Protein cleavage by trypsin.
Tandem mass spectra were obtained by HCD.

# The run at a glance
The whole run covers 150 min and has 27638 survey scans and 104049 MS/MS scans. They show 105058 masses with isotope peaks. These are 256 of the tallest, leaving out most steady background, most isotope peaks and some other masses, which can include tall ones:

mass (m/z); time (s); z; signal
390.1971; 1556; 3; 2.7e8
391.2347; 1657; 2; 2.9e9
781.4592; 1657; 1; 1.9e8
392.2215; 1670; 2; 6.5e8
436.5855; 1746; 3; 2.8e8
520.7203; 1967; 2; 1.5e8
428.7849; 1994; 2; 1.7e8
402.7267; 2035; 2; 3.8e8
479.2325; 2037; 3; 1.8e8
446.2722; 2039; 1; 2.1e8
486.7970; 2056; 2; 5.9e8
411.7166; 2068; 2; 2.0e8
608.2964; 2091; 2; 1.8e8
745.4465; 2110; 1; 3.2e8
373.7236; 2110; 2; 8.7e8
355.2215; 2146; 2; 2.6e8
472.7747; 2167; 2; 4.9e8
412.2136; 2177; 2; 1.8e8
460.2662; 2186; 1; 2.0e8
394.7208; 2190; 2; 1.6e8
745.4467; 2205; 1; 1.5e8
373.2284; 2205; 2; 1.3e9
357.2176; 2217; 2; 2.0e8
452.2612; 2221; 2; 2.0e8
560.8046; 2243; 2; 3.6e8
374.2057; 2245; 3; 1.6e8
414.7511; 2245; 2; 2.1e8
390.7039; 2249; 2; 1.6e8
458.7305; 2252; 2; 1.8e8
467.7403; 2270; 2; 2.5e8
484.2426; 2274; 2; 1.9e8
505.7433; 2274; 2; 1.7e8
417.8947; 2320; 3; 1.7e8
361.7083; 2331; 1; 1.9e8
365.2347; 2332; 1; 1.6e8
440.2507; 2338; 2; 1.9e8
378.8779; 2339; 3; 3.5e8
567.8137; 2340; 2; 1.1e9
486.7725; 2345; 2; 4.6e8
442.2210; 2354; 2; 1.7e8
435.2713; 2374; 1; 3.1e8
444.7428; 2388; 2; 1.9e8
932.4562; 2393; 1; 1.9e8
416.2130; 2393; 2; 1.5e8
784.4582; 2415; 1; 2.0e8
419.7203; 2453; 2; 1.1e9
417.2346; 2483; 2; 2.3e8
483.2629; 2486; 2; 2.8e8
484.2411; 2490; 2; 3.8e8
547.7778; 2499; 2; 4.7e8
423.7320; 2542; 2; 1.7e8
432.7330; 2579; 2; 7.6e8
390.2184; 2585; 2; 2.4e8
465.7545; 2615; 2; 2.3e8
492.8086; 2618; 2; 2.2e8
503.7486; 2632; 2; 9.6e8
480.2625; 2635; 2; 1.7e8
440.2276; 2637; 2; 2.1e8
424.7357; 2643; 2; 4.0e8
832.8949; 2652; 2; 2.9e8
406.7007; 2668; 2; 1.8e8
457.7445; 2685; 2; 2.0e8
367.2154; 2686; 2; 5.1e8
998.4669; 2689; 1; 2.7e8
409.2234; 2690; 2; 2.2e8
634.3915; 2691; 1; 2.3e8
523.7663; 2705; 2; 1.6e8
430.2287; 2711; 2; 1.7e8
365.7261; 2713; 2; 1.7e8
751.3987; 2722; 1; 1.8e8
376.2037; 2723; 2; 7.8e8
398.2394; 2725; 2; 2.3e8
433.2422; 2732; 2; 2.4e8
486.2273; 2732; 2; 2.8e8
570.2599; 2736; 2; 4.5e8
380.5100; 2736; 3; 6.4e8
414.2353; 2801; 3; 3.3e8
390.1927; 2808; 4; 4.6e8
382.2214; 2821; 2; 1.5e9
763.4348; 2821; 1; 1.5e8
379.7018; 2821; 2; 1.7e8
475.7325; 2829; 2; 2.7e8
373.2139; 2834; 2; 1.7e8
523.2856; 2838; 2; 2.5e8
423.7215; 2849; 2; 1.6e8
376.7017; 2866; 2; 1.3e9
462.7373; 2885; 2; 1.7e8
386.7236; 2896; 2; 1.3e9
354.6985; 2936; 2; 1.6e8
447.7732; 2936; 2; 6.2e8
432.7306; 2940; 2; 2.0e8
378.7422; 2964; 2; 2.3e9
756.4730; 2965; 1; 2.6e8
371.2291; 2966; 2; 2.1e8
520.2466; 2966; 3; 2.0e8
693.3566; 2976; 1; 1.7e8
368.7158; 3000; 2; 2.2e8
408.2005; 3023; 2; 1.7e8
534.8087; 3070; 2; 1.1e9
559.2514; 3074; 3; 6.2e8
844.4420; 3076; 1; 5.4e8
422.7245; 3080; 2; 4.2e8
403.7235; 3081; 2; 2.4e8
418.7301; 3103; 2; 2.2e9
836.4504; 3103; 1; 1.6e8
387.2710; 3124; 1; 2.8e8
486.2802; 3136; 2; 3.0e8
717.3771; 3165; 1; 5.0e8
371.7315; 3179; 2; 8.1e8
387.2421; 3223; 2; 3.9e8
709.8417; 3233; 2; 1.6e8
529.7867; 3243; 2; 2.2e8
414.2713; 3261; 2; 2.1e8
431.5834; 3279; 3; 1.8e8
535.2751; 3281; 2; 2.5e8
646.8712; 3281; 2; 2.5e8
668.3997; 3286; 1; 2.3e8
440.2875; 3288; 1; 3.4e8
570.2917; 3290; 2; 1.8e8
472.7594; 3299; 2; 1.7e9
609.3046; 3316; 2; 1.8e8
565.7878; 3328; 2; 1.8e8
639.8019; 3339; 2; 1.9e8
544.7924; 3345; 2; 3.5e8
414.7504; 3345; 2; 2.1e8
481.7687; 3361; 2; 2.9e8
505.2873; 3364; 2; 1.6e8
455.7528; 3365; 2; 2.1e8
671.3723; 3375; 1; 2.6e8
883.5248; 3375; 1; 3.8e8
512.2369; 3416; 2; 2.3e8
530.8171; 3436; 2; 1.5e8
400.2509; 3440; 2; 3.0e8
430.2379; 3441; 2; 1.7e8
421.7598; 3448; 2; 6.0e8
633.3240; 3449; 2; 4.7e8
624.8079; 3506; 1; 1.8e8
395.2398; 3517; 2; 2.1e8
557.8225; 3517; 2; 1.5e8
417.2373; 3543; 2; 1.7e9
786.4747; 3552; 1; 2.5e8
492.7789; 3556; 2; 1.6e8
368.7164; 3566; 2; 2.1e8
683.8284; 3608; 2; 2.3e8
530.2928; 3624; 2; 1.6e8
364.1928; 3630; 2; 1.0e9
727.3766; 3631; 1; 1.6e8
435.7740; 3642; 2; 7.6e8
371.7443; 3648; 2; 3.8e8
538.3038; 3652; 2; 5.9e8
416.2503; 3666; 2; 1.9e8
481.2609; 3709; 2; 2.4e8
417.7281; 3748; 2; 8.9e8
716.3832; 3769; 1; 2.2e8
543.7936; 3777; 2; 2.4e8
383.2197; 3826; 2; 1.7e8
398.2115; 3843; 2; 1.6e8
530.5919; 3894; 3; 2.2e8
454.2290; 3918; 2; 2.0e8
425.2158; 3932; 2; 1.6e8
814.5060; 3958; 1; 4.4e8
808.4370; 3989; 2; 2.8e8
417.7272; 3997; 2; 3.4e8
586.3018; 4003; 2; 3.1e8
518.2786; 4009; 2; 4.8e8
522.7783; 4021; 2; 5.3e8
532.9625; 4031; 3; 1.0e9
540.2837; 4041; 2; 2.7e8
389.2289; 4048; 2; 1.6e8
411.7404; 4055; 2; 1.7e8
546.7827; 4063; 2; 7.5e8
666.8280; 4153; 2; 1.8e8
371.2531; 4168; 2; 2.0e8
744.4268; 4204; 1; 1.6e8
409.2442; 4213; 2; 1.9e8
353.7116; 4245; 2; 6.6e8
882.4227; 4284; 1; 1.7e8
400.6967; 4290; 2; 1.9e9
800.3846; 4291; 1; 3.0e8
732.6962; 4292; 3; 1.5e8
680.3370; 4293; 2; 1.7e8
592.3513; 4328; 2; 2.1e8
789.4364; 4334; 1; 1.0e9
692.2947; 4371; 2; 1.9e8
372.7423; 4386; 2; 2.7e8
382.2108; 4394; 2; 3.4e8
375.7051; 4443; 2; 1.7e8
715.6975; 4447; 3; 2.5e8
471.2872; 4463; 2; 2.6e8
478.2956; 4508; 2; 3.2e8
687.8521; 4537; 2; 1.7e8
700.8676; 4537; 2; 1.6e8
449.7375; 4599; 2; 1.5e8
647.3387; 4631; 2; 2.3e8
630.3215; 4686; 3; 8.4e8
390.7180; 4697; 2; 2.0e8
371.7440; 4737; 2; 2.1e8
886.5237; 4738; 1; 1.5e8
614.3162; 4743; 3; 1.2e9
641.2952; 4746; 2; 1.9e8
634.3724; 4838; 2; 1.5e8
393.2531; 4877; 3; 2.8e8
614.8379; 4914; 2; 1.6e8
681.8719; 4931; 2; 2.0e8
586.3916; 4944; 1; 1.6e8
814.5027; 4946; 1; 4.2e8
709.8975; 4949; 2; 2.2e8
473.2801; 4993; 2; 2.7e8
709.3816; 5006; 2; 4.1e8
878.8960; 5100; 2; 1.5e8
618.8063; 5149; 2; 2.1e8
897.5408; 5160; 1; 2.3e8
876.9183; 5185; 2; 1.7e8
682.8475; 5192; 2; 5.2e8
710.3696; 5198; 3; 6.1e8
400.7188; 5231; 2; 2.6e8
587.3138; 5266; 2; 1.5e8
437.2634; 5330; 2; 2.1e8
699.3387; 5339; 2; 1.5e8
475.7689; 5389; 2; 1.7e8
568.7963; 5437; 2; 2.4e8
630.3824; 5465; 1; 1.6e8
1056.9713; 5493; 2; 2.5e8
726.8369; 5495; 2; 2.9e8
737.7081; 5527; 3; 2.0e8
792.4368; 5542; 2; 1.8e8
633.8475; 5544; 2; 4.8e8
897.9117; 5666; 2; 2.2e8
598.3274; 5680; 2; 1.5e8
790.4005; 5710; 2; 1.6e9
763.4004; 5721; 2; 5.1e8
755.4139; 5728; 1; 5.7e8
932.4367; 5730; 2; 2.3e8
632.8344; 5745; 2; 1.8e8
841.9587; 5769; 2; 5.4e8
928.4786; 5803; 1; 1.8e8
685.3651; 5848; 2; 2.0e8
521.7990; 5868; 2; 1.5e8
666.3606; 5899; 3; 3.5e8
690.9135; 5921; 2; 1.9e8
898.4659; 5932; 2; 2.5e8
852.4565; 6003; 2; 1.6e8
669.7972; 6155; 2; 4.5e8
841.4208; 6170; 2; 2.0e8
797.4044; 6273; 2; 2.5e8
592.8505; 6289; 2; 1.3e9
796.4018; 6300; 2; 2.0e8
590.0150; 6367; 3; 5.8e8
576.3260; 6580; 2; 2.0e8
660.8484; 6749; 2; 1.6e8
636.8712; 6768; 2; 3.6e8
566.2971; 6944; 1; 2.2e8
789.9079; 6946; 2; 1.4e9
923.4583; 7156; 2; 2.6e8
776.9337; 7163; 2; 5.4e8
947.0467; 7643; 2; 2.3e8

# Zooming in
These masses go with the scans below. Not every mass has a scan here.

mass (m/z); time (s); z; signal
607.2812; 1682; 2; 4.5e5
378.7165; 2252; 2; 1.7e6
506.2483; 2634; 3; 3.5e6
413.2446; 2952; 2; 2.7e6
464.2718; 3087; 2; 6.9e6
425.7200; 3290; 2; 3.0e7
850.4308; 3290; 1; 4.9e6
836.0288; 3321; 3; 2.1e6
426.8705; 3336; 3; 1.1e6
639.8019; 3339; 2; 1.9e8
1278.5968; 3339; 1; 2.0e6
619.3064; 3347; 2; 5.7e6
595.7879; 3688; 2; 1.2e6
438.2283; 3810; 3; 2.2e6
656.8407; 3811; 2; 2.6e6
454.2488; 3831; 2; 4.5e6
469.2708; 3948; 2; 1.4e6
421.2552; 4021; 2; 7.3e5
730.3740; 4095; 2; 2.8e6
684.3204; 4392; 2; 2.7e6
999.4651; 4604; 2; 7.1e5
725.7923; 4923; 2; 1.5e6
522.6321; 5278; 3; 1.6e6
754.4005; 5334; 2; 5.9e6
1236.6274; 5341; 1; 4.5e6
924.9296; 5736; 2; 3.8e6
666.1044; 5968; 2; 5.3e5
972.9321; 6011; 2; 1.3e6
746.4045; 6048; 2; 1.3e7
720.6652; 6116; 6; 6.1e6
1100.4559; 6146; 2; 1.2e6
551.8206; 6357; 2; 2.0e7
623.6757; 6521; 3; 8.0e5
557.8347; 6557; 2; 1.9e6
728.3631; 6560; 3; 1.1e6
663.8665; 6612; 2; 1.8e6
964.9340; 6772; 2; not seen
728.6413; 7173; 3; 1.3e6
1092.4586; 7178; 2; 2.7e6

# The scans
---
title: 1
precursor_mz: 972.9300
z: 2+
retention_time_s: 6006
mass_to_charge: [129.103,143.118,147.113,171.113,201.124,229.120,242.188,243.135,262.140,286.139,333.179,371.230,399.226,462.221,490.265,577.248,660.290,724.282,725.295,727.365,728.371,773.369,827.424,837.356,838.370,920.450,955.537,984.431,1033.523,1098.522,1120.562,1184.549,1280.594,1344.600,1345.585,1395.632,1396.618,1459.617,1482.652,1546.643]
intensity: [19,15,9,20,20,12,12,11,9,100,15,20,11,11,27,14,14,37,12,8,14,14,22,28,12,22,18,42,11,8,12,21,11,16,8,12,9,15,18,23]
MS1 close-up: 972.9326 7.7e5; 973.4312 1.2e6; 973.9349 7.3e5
Candidate: VADLSDC(+57.02)SLFIM(+15.99)DEADK
Confidence: 99%
Alternatives: none found
Peak annotations:
  129.103 y1-H2O+
  143.118 a2+
  147.113 y1+
  171.113 b2+
  201.124 int. LS
  229.120 int. DL
  262.140 y2+
  286.139 b3+
  333.179 y3+
  371.230 a4+
  399.226 b4+
  462.221 y4+
  577.248 y5+
  724.282 y6+
  773.369 y7-CH4SO+
  837.356 y7+
  984.431 y8+
  1033.523 y9-CH4SO+
  1184.549 y10+
  1344.600 y11+
  1459.617 y12+
  1482.652 y13-CH4SO+
  1546.643 y13+

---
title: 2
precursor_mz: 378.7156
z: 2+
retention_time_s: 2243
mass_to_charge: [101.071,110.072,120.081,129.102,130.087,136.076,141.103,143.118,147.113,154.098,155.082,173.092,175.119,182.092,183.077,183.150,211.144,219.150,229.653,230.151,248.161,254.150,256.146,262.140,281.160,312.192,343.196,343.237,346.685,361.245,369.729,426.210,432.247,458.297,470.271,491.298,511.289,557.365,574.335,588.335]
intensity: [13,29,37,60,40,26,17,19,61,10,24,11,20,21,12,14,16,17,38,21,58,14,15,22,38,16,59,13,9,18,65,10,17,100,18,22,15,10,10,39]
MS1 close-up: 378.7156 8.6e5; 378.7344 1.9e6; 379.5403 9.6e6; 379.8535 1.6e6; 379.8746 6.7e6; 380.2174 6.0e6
Candidate: APGVGIDK
Confidence: 99%
Alternatives: none found
Peak annotations:
  129.102 y1-H2O+
  130.087 y1-NH3+
  141.103 a2+
  147.113 y1+
  254.150 int. PGV
  262.140 y2+
  343.196 y7++
  432.247 y4+
  588.335 y6+

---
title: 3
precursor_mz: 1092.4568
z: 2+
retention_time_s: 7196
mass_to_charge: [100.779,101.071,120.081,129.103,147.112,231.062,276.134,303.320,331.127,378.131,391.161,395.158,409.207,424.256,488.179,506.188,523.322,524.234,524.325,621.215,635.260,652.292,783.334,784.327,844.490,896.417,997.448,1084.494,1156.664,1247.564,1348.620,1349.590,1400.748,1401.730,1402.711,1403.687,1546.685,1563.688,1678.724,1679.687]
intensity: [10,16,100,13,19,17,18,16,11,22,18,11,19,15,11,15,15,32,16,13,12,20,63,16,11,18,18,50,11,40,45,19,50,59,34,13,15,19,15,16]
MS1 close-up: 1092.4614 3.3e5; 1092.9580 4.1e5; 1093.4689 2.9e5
Candidate: DDFQDSQTYSTIMQDFDK
Confidence: 99%
Alternatives: none found
Peak annotations:
  101.071 immonium Q
  120.081 immonium F
  129.103 y1-H2O+
  147.112 y1+
  231.062 b2+
  276.134 int. FQ
  331.127 int. QDS
  378.131 b3+
  391.161 int. DFQ
  409.207 y3+
  488.179 b4-H2O+
  506.188 b4+
  524.234 y4+
  621.215 b5+
  635.260 y5-NH3+
  652.292 y5+
  783.334 y6+
  896.417 y7+
  1084.494 y9+
  1247.564 y10+
  1348.620 y11+
  1546.685 y13-NH3+
  1563.688 y13+
  1678.724 y14+

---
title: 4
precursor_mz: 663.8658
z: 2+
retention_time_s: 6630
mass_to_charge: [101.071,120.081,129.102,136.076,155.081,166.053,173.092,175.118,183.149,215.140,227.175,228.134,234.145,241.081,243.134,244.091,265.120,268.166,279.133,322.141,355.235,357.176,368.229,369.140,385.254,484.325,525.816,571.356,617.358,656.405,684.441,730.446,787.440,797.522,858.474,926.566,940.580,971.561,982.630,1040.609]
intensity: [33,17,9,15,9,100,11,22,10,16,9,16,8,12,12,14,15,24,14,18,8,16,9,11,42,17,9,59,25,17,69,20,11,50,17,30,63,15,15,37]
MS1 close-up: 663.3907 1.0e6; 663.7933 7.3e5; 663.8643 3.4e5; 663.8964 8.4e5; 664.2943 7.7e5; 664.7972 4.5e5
Candidate: EEQPLLSLIER
Confidence: 90%
Alternatives: none found
Peak annotations:
  101.071 immonium Q
  175.118 y1+
  241.081 b2-H2O+
  369.140 b3-H2O+
  525.816 y9-H2O++
  617.358 y5+
  730.446 y6+
  940.580 y8+
Probable second peptide in the scan: ATLNELLSVPIR (2+, m/z 663.40): b2+ 173.092, y3+ 385.254, y4+ 484.325, y5+ 571.356, y6+ 684.441, y7+ 797.522, y8+ 926.566, y9+ 1040.609

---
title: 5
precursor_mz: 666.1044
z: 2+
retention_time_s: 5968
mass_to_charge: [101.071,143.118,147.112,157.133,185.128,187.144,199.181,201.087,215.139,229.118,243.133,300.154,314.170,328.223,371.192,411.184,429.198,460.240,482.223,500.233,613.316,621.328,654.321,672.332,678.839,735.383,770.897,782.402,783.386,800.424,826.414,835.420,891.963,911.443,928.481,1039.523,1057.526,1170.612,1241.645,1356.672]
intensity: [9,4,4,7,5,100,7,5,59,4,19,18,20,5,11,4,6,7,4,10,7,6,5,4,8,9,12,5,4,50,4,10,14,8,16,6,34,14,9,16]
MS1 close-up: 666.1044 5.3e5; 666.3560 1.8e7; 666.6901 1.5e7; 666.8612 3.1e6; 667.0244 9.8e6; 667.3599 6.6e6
Candidate: unassigned

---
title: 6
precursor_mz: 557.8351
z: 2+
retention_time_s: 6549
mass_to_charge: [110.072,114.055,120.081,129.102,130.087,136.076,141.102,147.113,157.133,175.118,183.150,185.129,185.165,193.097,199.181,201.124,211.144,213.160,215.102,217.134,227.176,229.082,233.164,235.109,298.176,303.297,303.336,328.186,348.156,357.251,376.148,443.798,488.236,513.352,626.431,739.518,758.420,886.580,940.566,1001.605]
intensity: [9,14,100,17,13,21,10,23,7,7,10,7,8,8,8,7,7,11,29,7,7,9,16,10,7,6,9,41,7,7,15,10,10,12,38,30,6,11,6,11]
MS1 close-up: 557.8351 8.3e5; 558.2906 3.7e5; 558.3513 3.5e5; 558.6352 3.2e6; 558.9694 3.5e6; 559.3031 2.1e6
Candidate: (+42.01)-ADFLLRPIK
Confidence: 99%
Alternatives: none found
Peak annotations:
  114.055 b1+
  120.081 immonium F
  129.102 y1-H2O+
  130.087 y1-NH3+
  147.113 y1+
  183.150 int. PI-CO
  199.181 int. LL-CO
  211.144 int. PI
  227.176 int. LL
  229.082 b2+
  348.156 a3+
  357.251 y3+
  376.148 b3+
  443.798 y7++
  513.352 y4+
  626.431 y5+
  739.518 y6+
  758.420 b6+
  886.580 y7+
  1001.605 y8+

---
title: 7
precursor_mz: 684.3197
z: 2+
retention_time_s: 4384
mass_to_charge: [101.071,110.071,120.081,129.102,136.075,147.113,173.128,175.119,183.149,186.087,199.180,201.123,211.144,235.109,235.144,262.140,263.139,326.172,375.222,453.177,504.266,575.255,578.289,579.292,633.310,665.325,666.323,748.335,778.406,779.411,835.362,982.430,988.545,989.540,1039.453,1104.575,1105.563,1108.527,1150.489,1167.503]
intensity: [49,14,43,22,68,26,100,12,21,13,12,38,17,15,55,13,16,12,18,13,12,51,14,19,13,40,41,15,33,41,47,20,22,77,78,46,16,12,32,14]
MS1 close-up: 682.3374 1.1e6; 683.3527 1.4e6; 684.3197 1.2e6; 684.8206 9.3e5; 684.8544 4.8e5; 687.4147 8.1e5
Candidate: SLQGFSDEELDK
Confidence: 99%
Alternatives: none found
Peak annotations:
  101.071 immonium Q
  120.081 immonium F
  129.102 y1-H2O+
  147.113 y1+
  173.128 a2+
  186.087 int. QG
  201.123 b2+
  235.109 int. FS
  262.140 y2+
  375.222 y3+
  504.266 y4+
  575.255 y10-H2O++
  633.310 y5+
  748.335 y6+
  835.362 y7+
  982.430 y8+
  1039.453 y9+
  1150.489 y10-NH3+
  1167.503 y10+
Probable second peptide in the scan: YVDPILSGTSSAR (2+, m/z 683.35): y1+ 175.119, b2+ 263.139, y6+ 578.289, y7+ 665.325, y8+ 778.406, y10+ 988.545

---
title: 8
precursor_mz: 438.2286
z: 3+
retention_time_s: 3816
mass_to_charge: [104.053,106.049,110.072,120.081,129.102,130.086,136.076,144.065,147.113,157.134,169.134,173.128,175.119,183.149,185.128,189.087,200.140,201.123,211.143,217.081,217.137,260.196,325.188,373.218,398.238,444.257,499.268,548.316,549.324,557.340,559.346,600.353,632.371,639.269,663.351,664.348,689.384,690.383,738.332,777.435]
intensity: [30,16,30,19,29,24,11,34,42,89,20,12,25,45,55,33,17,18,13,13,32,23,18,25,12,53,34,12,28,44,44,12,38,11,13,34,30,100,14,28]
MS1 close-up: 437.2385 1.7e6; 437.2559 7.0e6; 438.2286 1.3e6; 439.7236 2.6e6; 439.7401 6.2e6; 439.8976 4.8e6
Candidate: DTVSDGHLEVLK
Confidence: 90%
Alternatives: none found
Peak annotations:
  110.072 immonium H
  129.102 y1-H2O+
  130.086 y1-NH3+
  147.113 y1+
  189.087 a2+
  217.081 b2+
  260.196 y2+
  398.238 y7++
  499.268 y9++

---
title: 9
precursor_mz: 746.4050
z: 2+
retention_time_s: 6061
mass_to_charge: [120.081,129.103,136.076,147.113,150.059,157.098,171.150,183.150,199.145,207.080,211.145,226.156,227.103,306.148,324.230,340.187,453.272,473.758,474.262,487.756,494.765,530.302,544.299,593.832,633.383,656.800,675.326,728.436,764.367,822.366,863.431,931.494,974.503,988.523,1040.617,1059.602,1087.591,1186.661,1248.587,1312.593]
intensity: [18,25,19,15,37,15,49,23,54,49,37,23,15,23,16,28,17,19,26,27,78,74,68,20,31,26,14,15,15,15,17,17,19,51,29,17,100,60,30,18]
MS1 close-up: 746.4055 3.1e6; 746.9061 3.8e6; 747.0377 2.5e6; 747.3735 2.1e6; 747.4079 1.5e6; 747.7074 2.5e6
Candidate: LPLVGGHEGAGVVVGM
Confidence: 99%
Alternatives: none found
Peak annotations:
  129.103 int. VG-CO
  150.059 y1+
  157.098 int. VG
  171.150 int. VV-CO
  183.150 a2+
  199.145 int. VV
  207.080 y2+
  211.145 b2+
  306.148 y3+
  324.230 b3+
  494.765 b11++
  544.299 b12++
  593.832 b13++
  931.494 b10+
  988.523 b11+
  1059.602 a12+
  1087.591 b12+
  1186.661 b13+

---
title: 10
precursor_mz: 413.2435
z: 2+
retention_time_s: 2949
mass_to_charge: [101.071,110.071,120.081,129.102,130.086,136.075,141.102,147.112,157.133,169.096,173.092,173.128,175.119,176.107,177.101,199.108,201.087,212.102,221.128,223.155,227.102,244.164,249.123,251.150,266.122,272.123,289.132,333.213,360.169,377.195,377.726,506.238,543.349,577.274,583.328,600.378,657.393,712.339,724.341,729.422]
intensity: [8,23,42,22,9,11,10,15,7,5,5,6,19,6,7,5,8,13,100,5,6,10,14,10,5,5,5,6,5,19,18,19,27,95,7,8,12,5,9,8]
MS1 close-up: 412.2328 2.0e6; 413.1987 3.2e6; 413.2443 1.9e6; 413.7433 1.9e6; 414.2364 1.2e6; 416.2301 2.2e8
Candidate: APNPLSVK
Confidence: 99%
Alternatives: none found
Peak annotations:
  129.102 y1-H2O+
  130.086 y1-NH3+
  141.102 a2+
  147.112 y1+
  169.096 b2+
  333.213 y3+
  377.726 y7++
  543.349 y5+
  657.393 y6+

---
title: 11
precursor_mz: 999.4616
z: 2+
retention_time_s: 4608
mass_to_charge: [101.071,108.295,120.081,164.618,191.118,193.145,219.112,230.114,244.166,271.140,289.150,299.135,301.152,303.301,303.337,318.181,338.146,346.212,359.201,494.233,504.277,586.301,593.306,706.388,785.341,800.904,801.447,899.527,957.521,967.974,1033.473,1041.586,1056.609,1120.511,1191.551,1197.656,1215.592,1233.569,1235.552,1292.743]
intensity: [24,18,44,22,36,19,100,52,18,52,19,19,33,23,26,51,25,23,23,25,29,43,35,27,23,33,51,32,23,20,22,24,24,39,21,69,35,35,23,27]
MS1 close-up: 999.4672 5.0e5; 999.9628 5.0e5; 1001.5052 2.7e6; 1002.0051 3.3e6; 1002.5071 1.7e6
Candidate: FAVANYTEHSLGSGSSTQAA
Confidence: 90%
Alternatives: none found
Peak annotations:
  101.071 immonium Q
  120.081 immonium F
  191.118 a2+
  219.112 b2+
  271.140 y3-H2O+
  289.150 y3+
  301.152 int. TQA
  318.181 b3+
  1033.473 b9+
  1120.511 b10+

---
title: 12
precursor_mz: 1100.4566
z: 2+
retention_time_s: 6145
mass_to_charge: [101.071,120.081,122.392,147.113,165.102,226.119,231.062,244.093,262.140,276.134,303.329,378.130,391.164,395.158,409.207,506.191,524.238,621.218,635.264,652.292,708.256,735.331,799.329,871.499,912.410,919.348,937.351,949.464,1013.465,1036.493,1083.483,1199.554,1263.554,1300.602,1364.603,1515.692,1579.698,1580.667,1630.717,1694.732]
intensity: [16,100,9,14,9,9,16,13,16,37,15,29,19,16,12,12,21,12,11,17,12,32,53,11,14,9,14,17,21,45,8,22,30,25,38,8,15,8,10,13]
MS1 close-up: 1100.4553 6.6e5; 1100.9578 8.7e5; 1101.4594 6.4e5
Relative to scan 3, the neutral mass is about 16.00 Da heavier. The peaks in common include scan 3's b2+, b3+, b4+, b5+, y1+, y3+, y4+ and y5+. Shifted by that mass: scan 3's y6+ to 799.329, y7+ to 912.410, y10+ to 1263.554, y11+ to 1364.603, y13+ to 1579.698.
Candidate: DDFQDSQTYSTIM(+15.99)QDFDK
Confidence: 99%
Alternatives: none found
Peak annotations:
  101.071 immonium Q
  120.081 immonium F
  147.113 y1+
  231.062 b2+
  244.093 int. QD
  262.140 y2+
  276.134 int. FQ
  378.130 b3+
  391.164 int. DFQ
  409.207 y3+
  506.191 b4+
  524.238 y4+
  621.218 b5+
  635.264 y5-NH3+
  652.292 y5+
  708.256 b6+
  735.331 y6-CH4SO+
  799.329 y6+
  912.410 y7+
  919.348 b8-H2O+
  937.351 b8+
  949.464 y8-CH4SO+
  1013.465 y8+
  1036.493 y9-CH4SO+
  1083.483 y9-NH3+
  1199.554 y10-CH4SO+
  1263.554 y10+
  1300.602 y11-CH4SO+
  1364.603 y11+
  1515.692 y13-CH4SO+
  1579.698 y13+
  1630.717 y14-CH4SO+
  1694.732 y14+

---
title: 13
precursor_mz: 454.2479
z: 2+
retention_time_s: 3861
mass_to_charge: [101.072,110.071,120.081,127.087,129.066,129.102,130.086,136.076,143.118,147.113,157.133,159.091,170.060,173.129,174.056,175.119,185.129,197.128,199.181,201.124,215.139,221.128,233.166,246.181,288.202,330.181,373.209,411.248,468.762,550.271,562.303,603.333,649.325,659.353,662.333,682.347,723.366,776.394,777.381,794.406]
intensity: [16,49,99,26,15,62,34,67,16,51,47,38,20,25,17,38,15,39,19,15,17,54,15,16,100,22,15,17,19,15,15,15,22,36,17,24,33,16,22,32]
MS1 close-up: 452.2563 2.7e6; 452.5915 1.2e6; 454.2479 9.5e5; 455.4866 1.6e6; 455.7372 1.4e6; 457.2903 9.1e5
Candidate: LASFDNLK
Confidence: 60%
Alternatives: IAESFNVK, probability 5%
Peak annotations (first sequence):
  120.081 immonium F
  129.102 y1-H2O+
  130.086 y1-NH3+
  147.113 y1+
  157.133 a2+
  185.129 b2+
  723.366 y6+
  776.394 y7-H2O+
  777.381 y7-NH3+
  794.406 y7+

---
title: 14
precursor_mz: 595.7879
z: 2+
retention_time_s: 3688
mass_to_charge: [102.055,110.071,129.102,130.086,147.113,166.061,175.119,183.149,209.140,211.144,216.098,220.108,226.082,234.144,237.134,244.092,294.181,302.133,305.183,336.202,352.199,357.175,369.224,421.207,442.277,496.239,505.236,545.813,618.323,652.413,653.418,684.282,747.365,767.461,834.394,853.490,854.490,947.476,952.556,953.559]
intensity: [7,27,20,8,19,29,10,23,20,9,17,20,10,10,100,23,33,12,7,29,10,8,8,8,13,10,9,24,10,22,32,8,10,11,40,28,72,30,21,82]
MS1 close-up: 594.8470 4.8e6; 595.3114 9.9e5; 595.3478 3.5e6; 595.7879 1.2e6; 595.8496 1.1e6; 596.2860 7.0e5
Candidate: NELSELESNR
Confidence: 99%
Alternatives: none found
Peak annotations:
  102.055 immonium E
  175.119 y1+
  216.098 a2+
  226.082 b2-H2O+
  244.092 b2+
  357.175 b3+
  505.236 y4+
  618.323 y5+
  747.365 y6+
  834.394 y7+
  947.476 y8+

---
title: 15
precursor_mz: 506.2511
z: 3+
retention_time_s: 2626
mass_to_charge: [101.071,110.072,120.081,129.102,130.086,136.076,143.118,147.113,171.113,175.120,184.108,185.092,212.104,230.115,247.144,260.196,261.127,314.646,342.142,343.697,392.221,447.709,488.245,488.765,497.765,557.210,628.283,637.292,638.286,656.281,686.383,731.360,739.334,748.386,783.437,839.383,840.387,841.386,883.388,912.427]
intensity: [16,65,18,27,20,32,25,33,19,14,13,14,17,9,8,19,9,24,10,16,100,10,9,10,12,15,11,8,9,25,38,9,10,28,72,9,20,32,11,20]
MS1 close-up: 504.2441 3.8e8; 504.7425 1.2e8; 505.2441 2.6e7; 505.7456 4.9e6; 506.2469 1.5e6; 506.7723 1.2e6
Candidate: TTHGC(+57.02)VINSSAIEK
Confidence: 90%
Alternatives: none found
Peak annotations:
  110.072 immonium H
  129.102 y1-H2O+
  130.086 y1-NH3+
  147.113 y1+
  185.092 b2-H2O+
  557.210 b5+
  628.283 a6+
  656.281 b6+
  731.360 y7-NH3+
  748.386 y7+

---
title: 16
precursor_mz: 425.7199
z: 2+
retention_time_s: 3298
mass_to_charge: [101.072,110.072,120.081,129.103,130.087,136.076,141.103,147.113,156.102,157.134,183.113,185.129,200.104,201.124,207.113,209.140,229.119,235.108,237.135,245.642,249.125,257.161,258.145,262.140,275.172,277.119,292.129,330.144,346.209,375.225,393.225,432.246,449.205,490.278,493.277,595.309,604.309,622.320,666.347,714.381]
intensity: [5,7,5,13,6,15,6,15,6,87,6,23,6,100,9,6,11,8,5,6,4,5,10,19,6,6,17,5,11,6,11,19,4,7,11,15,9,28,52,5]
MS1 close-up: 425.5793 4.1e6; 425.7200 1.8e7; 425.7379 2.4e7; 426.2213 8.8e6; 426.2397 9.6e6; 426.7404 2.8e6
Candidate: DIEFAQK
Confidence: 98%
Alternatives: none found
Peak annotations:
  101.072 immonium Q
  120.081 immonium F
  129.103 y1-H2O+
  130.087 y1-NH3+
  147.113 y1+
  201.124 a2+
  229.119 b2+
  257.161 y2-H2O+
  258.145 y2-NH3+
  275.172 y2+
  346.209 y3+
  493.277 y4+
  604.309 y5-H2O+
  622.320 y5+

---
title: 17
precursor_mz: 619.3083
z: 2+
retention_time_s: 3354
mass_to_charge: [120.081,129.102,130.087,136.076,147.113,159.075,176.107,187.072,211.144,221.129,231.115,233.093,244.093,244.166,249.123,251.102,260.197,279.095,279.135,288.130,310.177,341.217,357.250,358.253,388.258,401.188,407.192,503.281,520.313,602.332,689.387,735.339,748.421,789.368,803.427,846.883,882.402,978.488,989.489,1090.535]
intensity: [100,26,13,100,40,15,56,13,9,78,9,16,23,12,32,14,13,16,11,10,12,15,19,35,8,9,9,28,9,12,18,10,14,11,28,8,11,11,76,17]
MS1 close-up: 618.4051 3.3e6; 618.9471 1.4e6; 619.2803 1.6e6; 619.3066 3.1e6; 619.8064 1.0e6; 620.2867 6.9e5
Candidate: FTGENSVDQIK
Confidence: 99%
Alternatives: none found
Peak annotations:
  120.081 immonium F
  129.102 y1-H2O+
  130.087 y1-NH3+
  147.113 y1+
  159.075 int. TG
  187.072 int. GE
  221.129 a2+
  231.115 b2-H2O+
  244.093 int. EN
  249.123 b2+
  260.197 y2+
  288.130 b3-H2O+
  388.258 y3+
  503.281 y4+
  689.387 y6+
  735.339 b7+
  803.427 y7+
  989.489 y9+
  1090.535 y10+

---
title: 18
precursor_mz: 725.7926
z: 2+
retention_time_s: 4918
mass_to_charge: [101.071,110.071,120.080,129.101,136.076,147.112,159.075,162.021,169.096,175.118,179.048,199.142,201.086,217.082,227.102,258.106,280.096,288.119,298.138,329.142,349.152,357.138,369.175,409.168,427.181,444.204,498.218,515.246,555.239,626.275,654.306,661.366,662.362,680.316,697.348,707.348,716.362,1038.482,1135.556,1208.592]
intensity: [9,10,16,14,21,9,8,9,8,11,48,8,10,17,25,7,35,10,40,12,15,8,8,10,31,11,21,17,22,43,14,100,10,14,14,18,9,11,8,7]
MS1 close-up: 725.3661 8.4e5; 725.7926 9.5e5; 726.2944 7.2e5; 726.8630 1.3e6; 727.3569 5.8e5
Candidate: TDASAEYGQFTTC(+57.02)
Confidence: 75%
Alternatives: none found
Peak annotations:
  101.071 immonium Q
  120.080 immonium F
  136.076 immonium Y
  179.048 y1+
  217.082 b2+
  280.096 y2+
  288.119 b3+
  349.152 int. YGQ
  357.138 b4-H2O+

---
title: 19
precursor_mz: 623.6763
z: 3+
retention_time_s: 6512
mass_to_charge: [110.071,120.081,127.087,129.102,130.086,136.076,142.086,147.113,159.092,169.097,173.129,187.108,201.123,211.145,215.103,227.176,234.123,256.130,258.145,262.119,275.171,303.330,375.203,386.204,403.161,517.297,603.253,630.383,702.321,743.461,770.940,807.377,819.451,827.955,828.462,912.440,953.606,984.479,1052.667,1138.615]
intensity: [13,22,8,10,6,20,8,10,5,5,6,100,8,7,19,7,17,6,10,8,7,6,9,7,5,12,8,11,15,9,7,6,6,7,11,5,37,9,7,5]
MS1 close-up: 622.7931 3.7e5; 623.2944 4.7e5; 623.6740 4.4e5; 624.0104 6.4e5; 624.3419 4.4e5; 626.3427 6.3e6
Candidate: DVNSTYHVPLLLLEQK
Confidence: 99%
Alternatives: none found
Peak annotations:
  110.071 immonium H
  129.102 y1-H2O+
  130.086 y1-NH3+
  136.076 immonium Y
  147.113 y1+
  187.108 a2+
  211.145 int. PL
  215.103 b2+
  227.176 int. LL
  258.145 y2-NH3+
  275.171 y2+
  386.204 y3-H2O+
  517.297 y4+
  630.383 y5+
  743.461 y6+
  770.940 y13++
  819.451 y14-NH3++
  827.955 y14++
  828.462 y14++ 13C
  953.606 y8+
  1052.667 y9+

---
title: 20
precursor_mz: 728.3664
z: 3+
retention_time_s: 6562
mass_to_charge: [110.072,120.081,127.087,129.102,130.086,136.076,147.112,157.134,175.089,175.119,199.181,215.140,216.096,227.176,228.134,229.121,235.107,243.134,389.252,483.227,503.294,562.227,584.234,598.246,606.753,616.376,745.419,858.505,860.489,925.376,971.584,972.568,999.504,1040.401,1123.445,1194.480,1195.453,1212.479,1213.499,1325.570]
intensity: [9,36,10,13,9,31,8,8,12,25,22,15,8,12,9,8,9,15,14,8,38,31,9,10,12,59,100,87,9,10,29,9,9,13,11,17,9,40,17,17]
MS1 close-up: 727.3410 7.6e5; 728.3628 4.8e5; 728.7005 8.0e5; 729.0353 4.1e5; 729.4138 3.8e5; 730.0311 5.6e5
Candidate: AMENNHDLDTALLELNTLR
Confidence: 99%
Alternatives: none found
Peak annotations:
  110.072 immonium H
  175.089 a2+
  175.119 y1+
  199.181 int. LL-CO
  215.140 int. TL
  216.096 int. NT
  227.176 int. LL
  228.134 int. LN
  243.134 int. LE
  389.252 y3+
  503.294 y4+
  562.227 b10-H2O++
  598.246 b11-NH3++
  606.753 b11++
  616.376 y5+
  745.419 y6+
  858.505 y7+
  925.376 b8+
  971.584 y8+
  1040.401 b9+
  1123.445 b10-H2O+
  1194.480 b11-H2O+
  1195.453 b11-NH3+
  1212.479 b11+
  1325.570 b12+

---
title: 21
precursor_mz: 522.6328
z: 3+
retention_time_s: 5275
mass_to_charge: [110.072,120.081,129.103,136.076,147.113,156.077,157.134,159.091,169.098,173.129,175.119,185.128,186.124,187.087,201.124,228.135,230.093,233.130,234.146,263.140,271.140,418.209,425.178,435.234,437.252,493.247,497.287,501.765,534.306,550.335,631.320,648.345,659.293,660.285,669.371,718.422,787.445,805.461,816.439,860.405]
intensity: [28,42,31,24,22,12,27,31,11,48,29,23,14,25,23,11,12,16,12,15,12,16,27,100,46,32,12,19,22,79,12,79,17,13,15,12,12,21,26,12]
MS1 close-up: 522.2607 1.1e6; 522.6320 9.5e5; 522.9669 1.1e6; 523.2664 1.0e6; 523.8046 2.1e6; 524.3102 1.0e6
Candidate: SIVHIPASINVPYR
Confidence: 99%
Alternatives: none found
Peak annotations:
  110.072 immonium H
  136.076 immonium Y
  169.098 int. PA
  173.129 a2+
  175.119 y1+
  201.124 b2+
  228.135 int. IN
  418.209 y3-NH3+
  435.234 y3+
  437.252 b4+
  534.306 y4+
  550.335 b5+
  631.320 y5-NH3+
  648.345 y5+
  718.422 b7+
  787.445 b8-H2O+
  805.461 b8+

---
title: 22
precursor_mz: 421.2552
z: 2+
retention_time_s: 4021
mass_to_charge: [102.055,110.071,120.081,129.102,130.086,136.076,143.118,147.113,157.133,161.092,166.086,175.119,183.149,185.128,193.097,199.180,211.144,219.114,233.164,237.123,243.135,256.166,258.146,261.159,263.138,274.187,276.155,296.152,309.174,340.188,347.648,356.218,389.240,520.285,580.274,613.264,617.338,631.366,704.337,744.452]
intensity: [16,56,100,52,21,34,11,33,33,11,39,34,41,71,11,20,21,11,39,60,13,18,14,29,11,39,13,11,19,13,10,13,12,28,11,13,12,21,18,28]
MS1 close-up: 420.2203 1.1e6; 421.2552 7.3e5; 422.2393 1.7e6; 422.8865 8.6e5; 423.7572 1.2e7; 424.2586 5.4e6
Candidate: PLEILEK
Confidence: 99%
Alternatives: none found
Peak annotations:
  102.055 immonium E
  129.102 y1-H2O+
  130.086 y1-NH3+
  147.113 y1+
  183.149 a2+
  211.144 b2+
  258.146 y2-H2O+
  276.155 y2+
  340.188 b3+
  356.218 int. LEI
  389.240 y3+
  631.366 y5+
  744.452 y6+

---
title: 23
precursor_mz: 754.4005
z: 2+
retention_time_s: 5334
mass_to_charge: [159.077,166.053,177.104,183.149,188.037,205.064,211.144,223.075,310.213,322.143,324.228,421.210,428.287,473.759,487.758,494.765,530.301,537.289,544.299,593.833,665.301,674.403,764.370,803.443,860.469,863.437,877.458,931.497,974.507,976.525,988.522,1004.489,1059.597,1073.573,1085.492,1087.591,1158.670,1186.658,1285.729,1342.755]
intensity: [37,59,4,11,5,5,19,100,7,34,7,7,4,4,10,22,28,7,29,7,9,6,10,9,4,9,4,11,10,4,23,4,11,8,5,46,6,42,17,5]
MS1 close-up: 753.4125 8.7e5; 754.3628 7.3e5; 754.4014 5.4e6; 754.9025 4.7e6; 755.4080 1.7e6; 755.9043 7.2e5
Against scan 9, this peptide measures about 15.99 Da heavier. Recurring here: that scan's b3+, b10+, b11+, b11++, b12+, b12++, b13+ and b13++. Moved by the same mass: scan 9's y1+ to 166.053, y2+ to 223.075, y3+ to 322.143.
Candidate: LPLVGGHEGAGVVVGM(+15.99)
Confidence: 99%
Alternatives: none found
Peak annotations:
  159.077 y2-CH4SO+
  166.053 y1+
  183.149 a2+
  205.064 y2-H2O+
  211.144 b2+
  223.075 y2+
  310.213 int. PLV
  322.143 y3+
  324.228 b3+
  421.210 y4+
  494.765 b11++
  544.299 b12++
  593.833 b13++
  674.403 b7+
  803.443 b8+
  860.469 b9+
  931.497 b10+
  988.522 b11+
  1059.597 a12+
  1087.591 b12+
  1158.670 a13+
  1186.658 b13+
  1285.729 b14+
  1342.755 b15+

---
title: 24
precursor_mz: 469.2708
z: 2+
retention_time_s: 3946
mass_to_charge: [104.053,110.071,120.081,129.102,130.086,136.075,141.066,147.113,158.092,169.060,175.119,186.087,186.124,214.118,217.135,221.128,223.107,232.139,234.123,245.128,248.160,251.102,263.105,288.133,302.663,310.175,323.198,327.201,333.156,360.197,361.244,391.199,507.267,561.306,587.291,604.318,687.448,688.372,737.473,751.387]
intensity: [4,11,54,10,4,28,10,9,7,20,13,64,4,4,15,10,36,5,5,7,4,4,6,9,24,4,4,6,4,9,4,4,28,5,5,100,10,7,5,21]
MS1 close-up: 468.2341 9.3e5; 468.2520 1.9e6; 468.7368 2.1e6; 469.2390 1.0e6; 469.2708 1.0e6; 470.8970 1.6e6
Candidate: SYNVLLTK
Confidence: 98%
Alternatives: none found
Peak annotations:
  129.102 y1-H2O+
  130.086 y1-NH3+
  136.075 immonium Y
  147.113 y1+
  223.107 a2+
  248.160 y2+
  251.102 b2+
  361.244 y3+

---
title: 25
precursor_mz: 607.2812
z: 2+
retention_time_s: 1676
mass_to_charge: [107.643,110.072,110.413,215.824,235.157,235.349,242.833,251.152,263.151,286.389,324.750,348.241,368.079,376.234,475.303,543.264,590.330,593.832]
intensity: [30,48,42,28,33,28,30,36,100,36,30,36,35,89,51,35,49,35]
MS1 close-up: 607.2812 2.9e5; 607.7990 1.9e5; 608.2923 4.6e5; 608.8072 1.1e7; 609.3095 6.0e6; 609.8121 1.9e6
Candidate: MSFEELMKQA
Confidence: 60%
Alternatives: none found
Peak annotations:
  590.330 y5+

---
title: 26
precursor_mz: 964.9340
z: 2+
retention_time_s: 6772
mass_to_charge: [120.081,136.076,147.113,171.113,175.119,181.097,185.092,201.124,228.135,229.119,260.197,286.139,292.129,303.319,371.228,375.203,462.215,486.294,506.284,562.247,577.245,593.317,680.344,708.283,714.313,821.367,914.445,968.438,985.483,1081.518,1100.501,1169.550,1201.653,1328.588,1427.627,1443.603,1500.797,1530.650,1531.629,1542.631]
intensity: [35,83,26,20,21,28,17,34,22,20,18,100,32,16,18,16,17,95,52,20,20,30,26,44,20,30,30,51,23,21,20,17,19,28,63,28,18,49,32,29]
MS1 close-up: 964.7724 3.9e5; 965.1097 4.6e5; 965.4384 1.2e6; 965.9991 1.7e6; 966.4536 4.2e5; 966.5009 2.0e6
Relative to scan 1, this peptide measures about 15.99 Da lighter. Shared peaks include scan 1's b2+, b3+, y1+, y4+ and y5+. Moved by the same mass: scan 1's y6+ to 708.283, y7+ to 821.367, y8+ to 968.438, y11+ to 1328.588, y12+ to 1443.603.
Candidate: VADLSDC(+57.02)SLFIMDEADK
Confidence: 99%
Alternatives: none found
Peak annotations:
  120.081 immonium F
  147.113 y1+
  171.113 b2+
  286.139 b3+
  462.215 y4+
  577.245 y5+
  708.283 y6+
  821.367 y7+
  968.438 y8+
  1081.518 y9+
  1328.588 y11+
  1443.603 y12+
  1530.650 y13+

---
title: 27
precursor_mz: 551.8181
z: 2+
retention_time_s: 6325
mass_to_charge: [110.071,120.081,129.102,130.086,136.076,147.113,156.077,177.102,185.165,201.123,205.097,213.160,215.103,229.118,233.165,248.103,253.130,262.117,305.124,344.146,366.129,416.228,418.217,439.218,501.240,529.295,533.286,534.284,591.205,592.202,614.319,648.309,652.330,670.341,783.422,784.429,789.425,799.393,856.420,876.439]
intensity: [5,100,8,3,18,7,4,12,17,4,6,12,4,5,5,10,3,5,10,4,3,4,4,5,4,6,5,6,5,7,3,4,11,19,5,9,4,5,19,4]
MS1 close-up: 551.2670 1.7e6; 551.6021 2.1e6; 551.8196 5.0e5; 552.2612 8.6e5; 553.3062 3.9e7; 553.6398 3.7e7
Candidate: unassigned

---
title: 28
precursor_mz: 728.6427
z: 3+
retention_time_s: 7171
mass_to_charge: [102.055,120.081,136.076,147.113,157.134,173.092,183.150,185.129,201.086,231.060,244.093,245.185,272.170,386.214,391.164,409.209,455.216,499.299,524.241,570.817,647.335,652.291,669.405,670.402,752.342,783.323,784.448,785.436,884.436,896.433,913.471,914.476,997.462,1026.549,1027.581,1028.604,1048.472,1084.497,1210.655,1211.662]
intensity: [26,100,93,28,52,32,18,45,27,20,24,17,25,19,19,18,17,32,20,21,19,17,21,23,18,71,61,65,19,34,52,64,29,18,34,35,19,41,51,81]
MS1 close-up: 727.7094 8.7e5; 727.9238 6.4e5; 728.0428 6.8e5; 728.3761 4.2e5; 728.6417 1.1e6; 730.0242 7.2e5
The same neutral mass as scan 3, at another charge and at about the same time. Recurring here: scan 3's b2+, y1+, y3+, y4+, y5+, y6+, y7+ and y9+.
Candidate: DDFQDSQTYSTIMQDFDK
Confidence: 99%
Alternatives: none found
Peak annotations:
  120.081 immonium F
  136.076 immonium Y
  147.113 y1+
  231.060 b2+
  391.164 int. DFQ
  409.209 y3+
  524.241 y4+
  652.291 y5+
  783.323 y6+
  896.433 y7+
  997.462 y8+
  1084.497 y9+

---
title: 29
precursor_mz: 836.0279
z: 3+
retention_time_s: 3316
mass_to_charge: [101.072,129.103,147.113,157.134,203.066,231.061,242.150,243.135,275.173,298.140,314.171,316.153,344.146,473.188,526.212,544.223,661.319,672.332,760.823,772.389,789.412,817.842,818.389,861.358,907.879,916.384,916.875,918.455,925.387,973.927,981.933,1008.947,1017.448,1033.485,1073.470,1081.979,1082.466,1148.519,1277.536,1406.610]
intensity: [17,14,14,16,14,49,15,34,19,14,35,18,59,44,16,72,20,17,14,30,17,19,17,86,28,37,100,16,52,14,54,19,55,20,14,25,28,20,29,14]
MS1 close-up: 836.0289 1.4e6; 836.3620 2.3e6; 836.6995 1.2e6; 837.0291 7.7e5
Candidate: DDLEAIQSNNEEDDEKEQEQK
Confidence: 99%
Alternatives: none found
Peak annotations:
  101.072 immonium Q
  129.103 y1-H2O+
  147.113 y1+
  203.066 a2+
  231.061 b2+
  242.150 int. IQ
  243.135 int. LE
  275.173 y2+
  314.171 int. LEA
  316.153 a3+
  344.146 b3+
  473.188 b4+
  526.212 b5-H2O+
  544.223 b5+
  661.319 y5+
  760.823 y12++
  772.389 y6-NH3+
  789.412 y6+
  817.842 y13++
  861.358 y14++
  916.384 y15-H2O++
  916.875 y15-NH3++
  918.455 y7+
  925.387 y15++
  981.933 y16++
  1008.947 y17-NH3++
  1017.448 y17++
  1033.485 y8+
  1073.470 y18-NH3++
  1081.979 y18++
  1082.466 b10-H2O+
  1148.519 y9+
  1277.536 y10+
  1406.610 y11+

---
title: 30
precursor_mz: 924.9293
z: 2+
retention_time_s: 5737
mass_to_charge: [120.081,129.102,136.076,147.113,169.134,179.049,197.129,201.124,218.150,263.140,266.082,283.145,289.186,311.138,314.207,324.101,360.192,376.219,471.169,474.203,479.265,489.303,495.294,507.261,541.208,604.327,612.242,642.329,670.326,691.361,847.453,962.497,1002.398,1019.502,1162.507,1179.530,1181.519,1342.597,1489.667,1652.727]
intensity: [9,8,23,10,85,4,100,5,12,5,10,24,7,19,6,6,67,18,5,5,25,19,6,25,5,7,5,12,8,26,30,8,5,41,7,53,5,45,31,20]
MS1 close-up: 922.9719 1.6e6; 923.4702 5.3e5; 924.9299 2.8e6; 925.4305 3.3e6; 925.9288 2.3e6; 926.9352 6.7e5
Candidate: PVYFYC(+57.02)GDGVSDLSAAK
Confidence: 99%
Alternatives: none found
Peak annotations:
  120.081 immonium F
  129.102 y1-H2O+
  136.076 immonium Y
  147.113 y1+
  169.134 a2+
  197.129 b2+
  201.124 y2-NH3+
  218.150 y2+
  263.140 int. VY
  283.145 int. YF-CO
  289.186 y3+
  311.138 int. YF
  324.101 int. YC(+57.02)
  360.192 b3+
  376.219 y4+
  471.169 int. FYC(+57.02)
  474.203 int. YFY
  479.265 a4+
  489.303 y5+
  507.261 b4+
  604.327 y6+
  642.329 a5+
  670.326 b5+
  691.361 y7+
  847.453 y9+
  1002.398 b8+
  1019.502 y11+
  1162.507 y12-NH3+
  1179.530 y12+
  1342.597 y13+
  1489.667 y14+
  1652.727 y15+

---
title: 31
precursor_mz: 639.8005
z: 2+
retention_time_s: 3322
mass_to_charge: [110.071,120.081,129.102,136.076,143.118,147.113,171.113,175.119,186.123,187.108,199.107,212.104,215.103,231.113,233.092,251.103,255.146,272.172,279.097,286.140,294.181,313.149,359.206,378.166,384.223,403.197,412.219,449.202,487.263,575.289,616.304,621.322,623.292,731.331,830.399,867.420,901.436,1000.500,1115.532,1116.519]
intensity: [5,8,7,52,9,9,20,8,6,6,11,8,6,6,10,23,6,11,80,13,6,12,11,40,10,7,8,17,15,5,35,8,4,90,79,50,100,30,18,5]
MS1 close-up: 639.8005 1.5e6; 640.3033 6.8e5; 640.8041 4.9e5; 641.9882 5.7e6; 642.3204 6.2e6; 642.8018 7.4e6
Candidate: YDVAVDEQSPR
Confidence: 99%
Alternatives: none found
Peak annotations:
  136.076 immonium Y
  143.118 int. VA-CO
  171.113 int. VA
  175.119 y1+
  187.108 int. DV-CO
  215.103 int. DV
  251.103 a2+
  255.146 y2-NH3+
  272.172 y2+
  279.097 b2+
  286.140 int. DVA
  313.149 int. QSP
  359.206 y3+
  378.166 b3+
  449.202 b4+
  487.263 y4+
  616.304 y5+
  731.331 y6+
  830.399 y7+
  901.436 y8+
  1000.500 y9+
  1115.532 y10+

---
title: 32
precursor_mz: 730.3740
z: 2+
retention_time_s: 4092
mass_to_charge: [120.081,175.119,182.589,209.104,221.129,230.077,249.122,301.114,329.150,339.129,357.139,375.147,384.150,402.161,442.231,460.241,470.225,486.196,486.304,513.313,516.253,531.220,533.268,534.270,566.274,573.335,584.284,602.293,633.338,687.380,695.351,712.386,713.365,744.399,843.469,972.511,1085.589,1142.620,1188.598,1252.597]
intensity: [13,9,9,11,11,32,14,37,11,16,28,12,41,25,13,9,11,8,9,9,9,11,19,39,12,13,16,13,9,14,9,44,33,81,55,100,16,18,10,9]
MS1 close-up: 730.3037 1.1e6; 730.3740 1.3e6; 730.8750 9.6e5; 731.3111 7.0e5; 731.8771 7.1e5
Candidate: ESTGIEVGNSPITR
Confidence: 99%
Alternatives: none found
Peak annotations:
  175.119 y1+
  357.139 b4-H2O+
  375.147 b4+
  470.225 b5-H2O+
  486.304 y4+
  573.335 y5+
  687.380 y6+
  744.399 y7+
  843.469 y8+
  972.511 y9+
  1085.589 y10+
  1142.620 y11+

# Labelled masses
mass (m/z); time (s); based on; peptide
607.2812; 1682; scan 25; MSFEELMKQA (uncertain)
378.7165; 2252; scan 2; APGVGIDK
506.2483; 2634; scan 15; TTHGC(+57.02)VINSSAIEK
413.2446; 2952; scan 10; APNPLSVK
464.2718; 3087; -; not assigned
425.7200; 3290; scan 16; DIEFAQK
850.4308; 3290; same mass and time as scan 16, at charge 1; DIEFAQK
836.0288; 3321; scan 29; DDLEAIQSNNEEDDEKEQEQK
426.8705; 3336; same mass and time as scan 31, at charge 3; YDVAVDEQSPR
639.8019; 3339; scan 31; YDVAVDEQSPR
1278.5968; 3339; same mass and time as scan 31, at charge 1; YDVAVDEQSPR
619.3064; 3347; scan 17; FTGENSVDQIK
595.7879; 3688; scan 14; NELSELESNR
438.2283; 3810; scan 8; DTVSDGHLEVLK
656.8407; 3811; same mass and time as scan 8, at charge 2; DTVSDGHLEVLK
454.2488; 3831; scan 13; LASFDNLK (uncertain)
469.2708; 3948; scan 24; SYNVLLTK
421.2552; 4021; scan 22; PLEILEK
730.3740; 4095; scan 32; ESTGIEVGNSPITR
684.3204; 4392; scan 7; SLQGFSDEELDK
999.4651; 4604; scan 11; FAVANYTEHSLGSGSSTQAA
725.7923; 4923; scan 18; TDASAEYGQFTTC(+57.02) (uncertain)
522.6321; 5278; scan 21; SIVHIPASINVPYR
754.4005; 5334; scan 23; LPLVGGHEGAGVVVGM(+15.99)
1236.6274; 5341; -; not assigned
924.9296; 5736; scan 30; PVYFYC(+57.02)GDGVSDLSAAK
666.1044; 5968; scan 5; not assigned
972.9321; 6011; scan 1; VADLSDC(+57.02)SLFIM(+15.99)DEADK
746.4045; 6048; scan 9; LPLVGGHEGAGVVVGM
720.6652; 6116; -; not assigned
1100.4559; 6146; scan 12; DDFQDSQTYSTIM(+15.99)QDFDK
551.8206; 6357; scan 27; not assigned
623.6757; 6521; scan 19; DVNSTYHVPLLLLEQK
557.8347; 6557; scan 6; (+42.01)-ADFLLRPIK
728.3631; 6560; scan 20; AMENNHDLDTALLELNTLR
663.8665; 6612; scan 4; EEQPLLSLIER
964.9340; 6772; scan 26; VADLSDC(+57.02)SLFIMDEADK
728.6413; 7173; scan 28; DDFQDSQTYSTIMQDFDK
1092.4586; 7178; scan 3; DDFQDSQTYSTIMQDFDK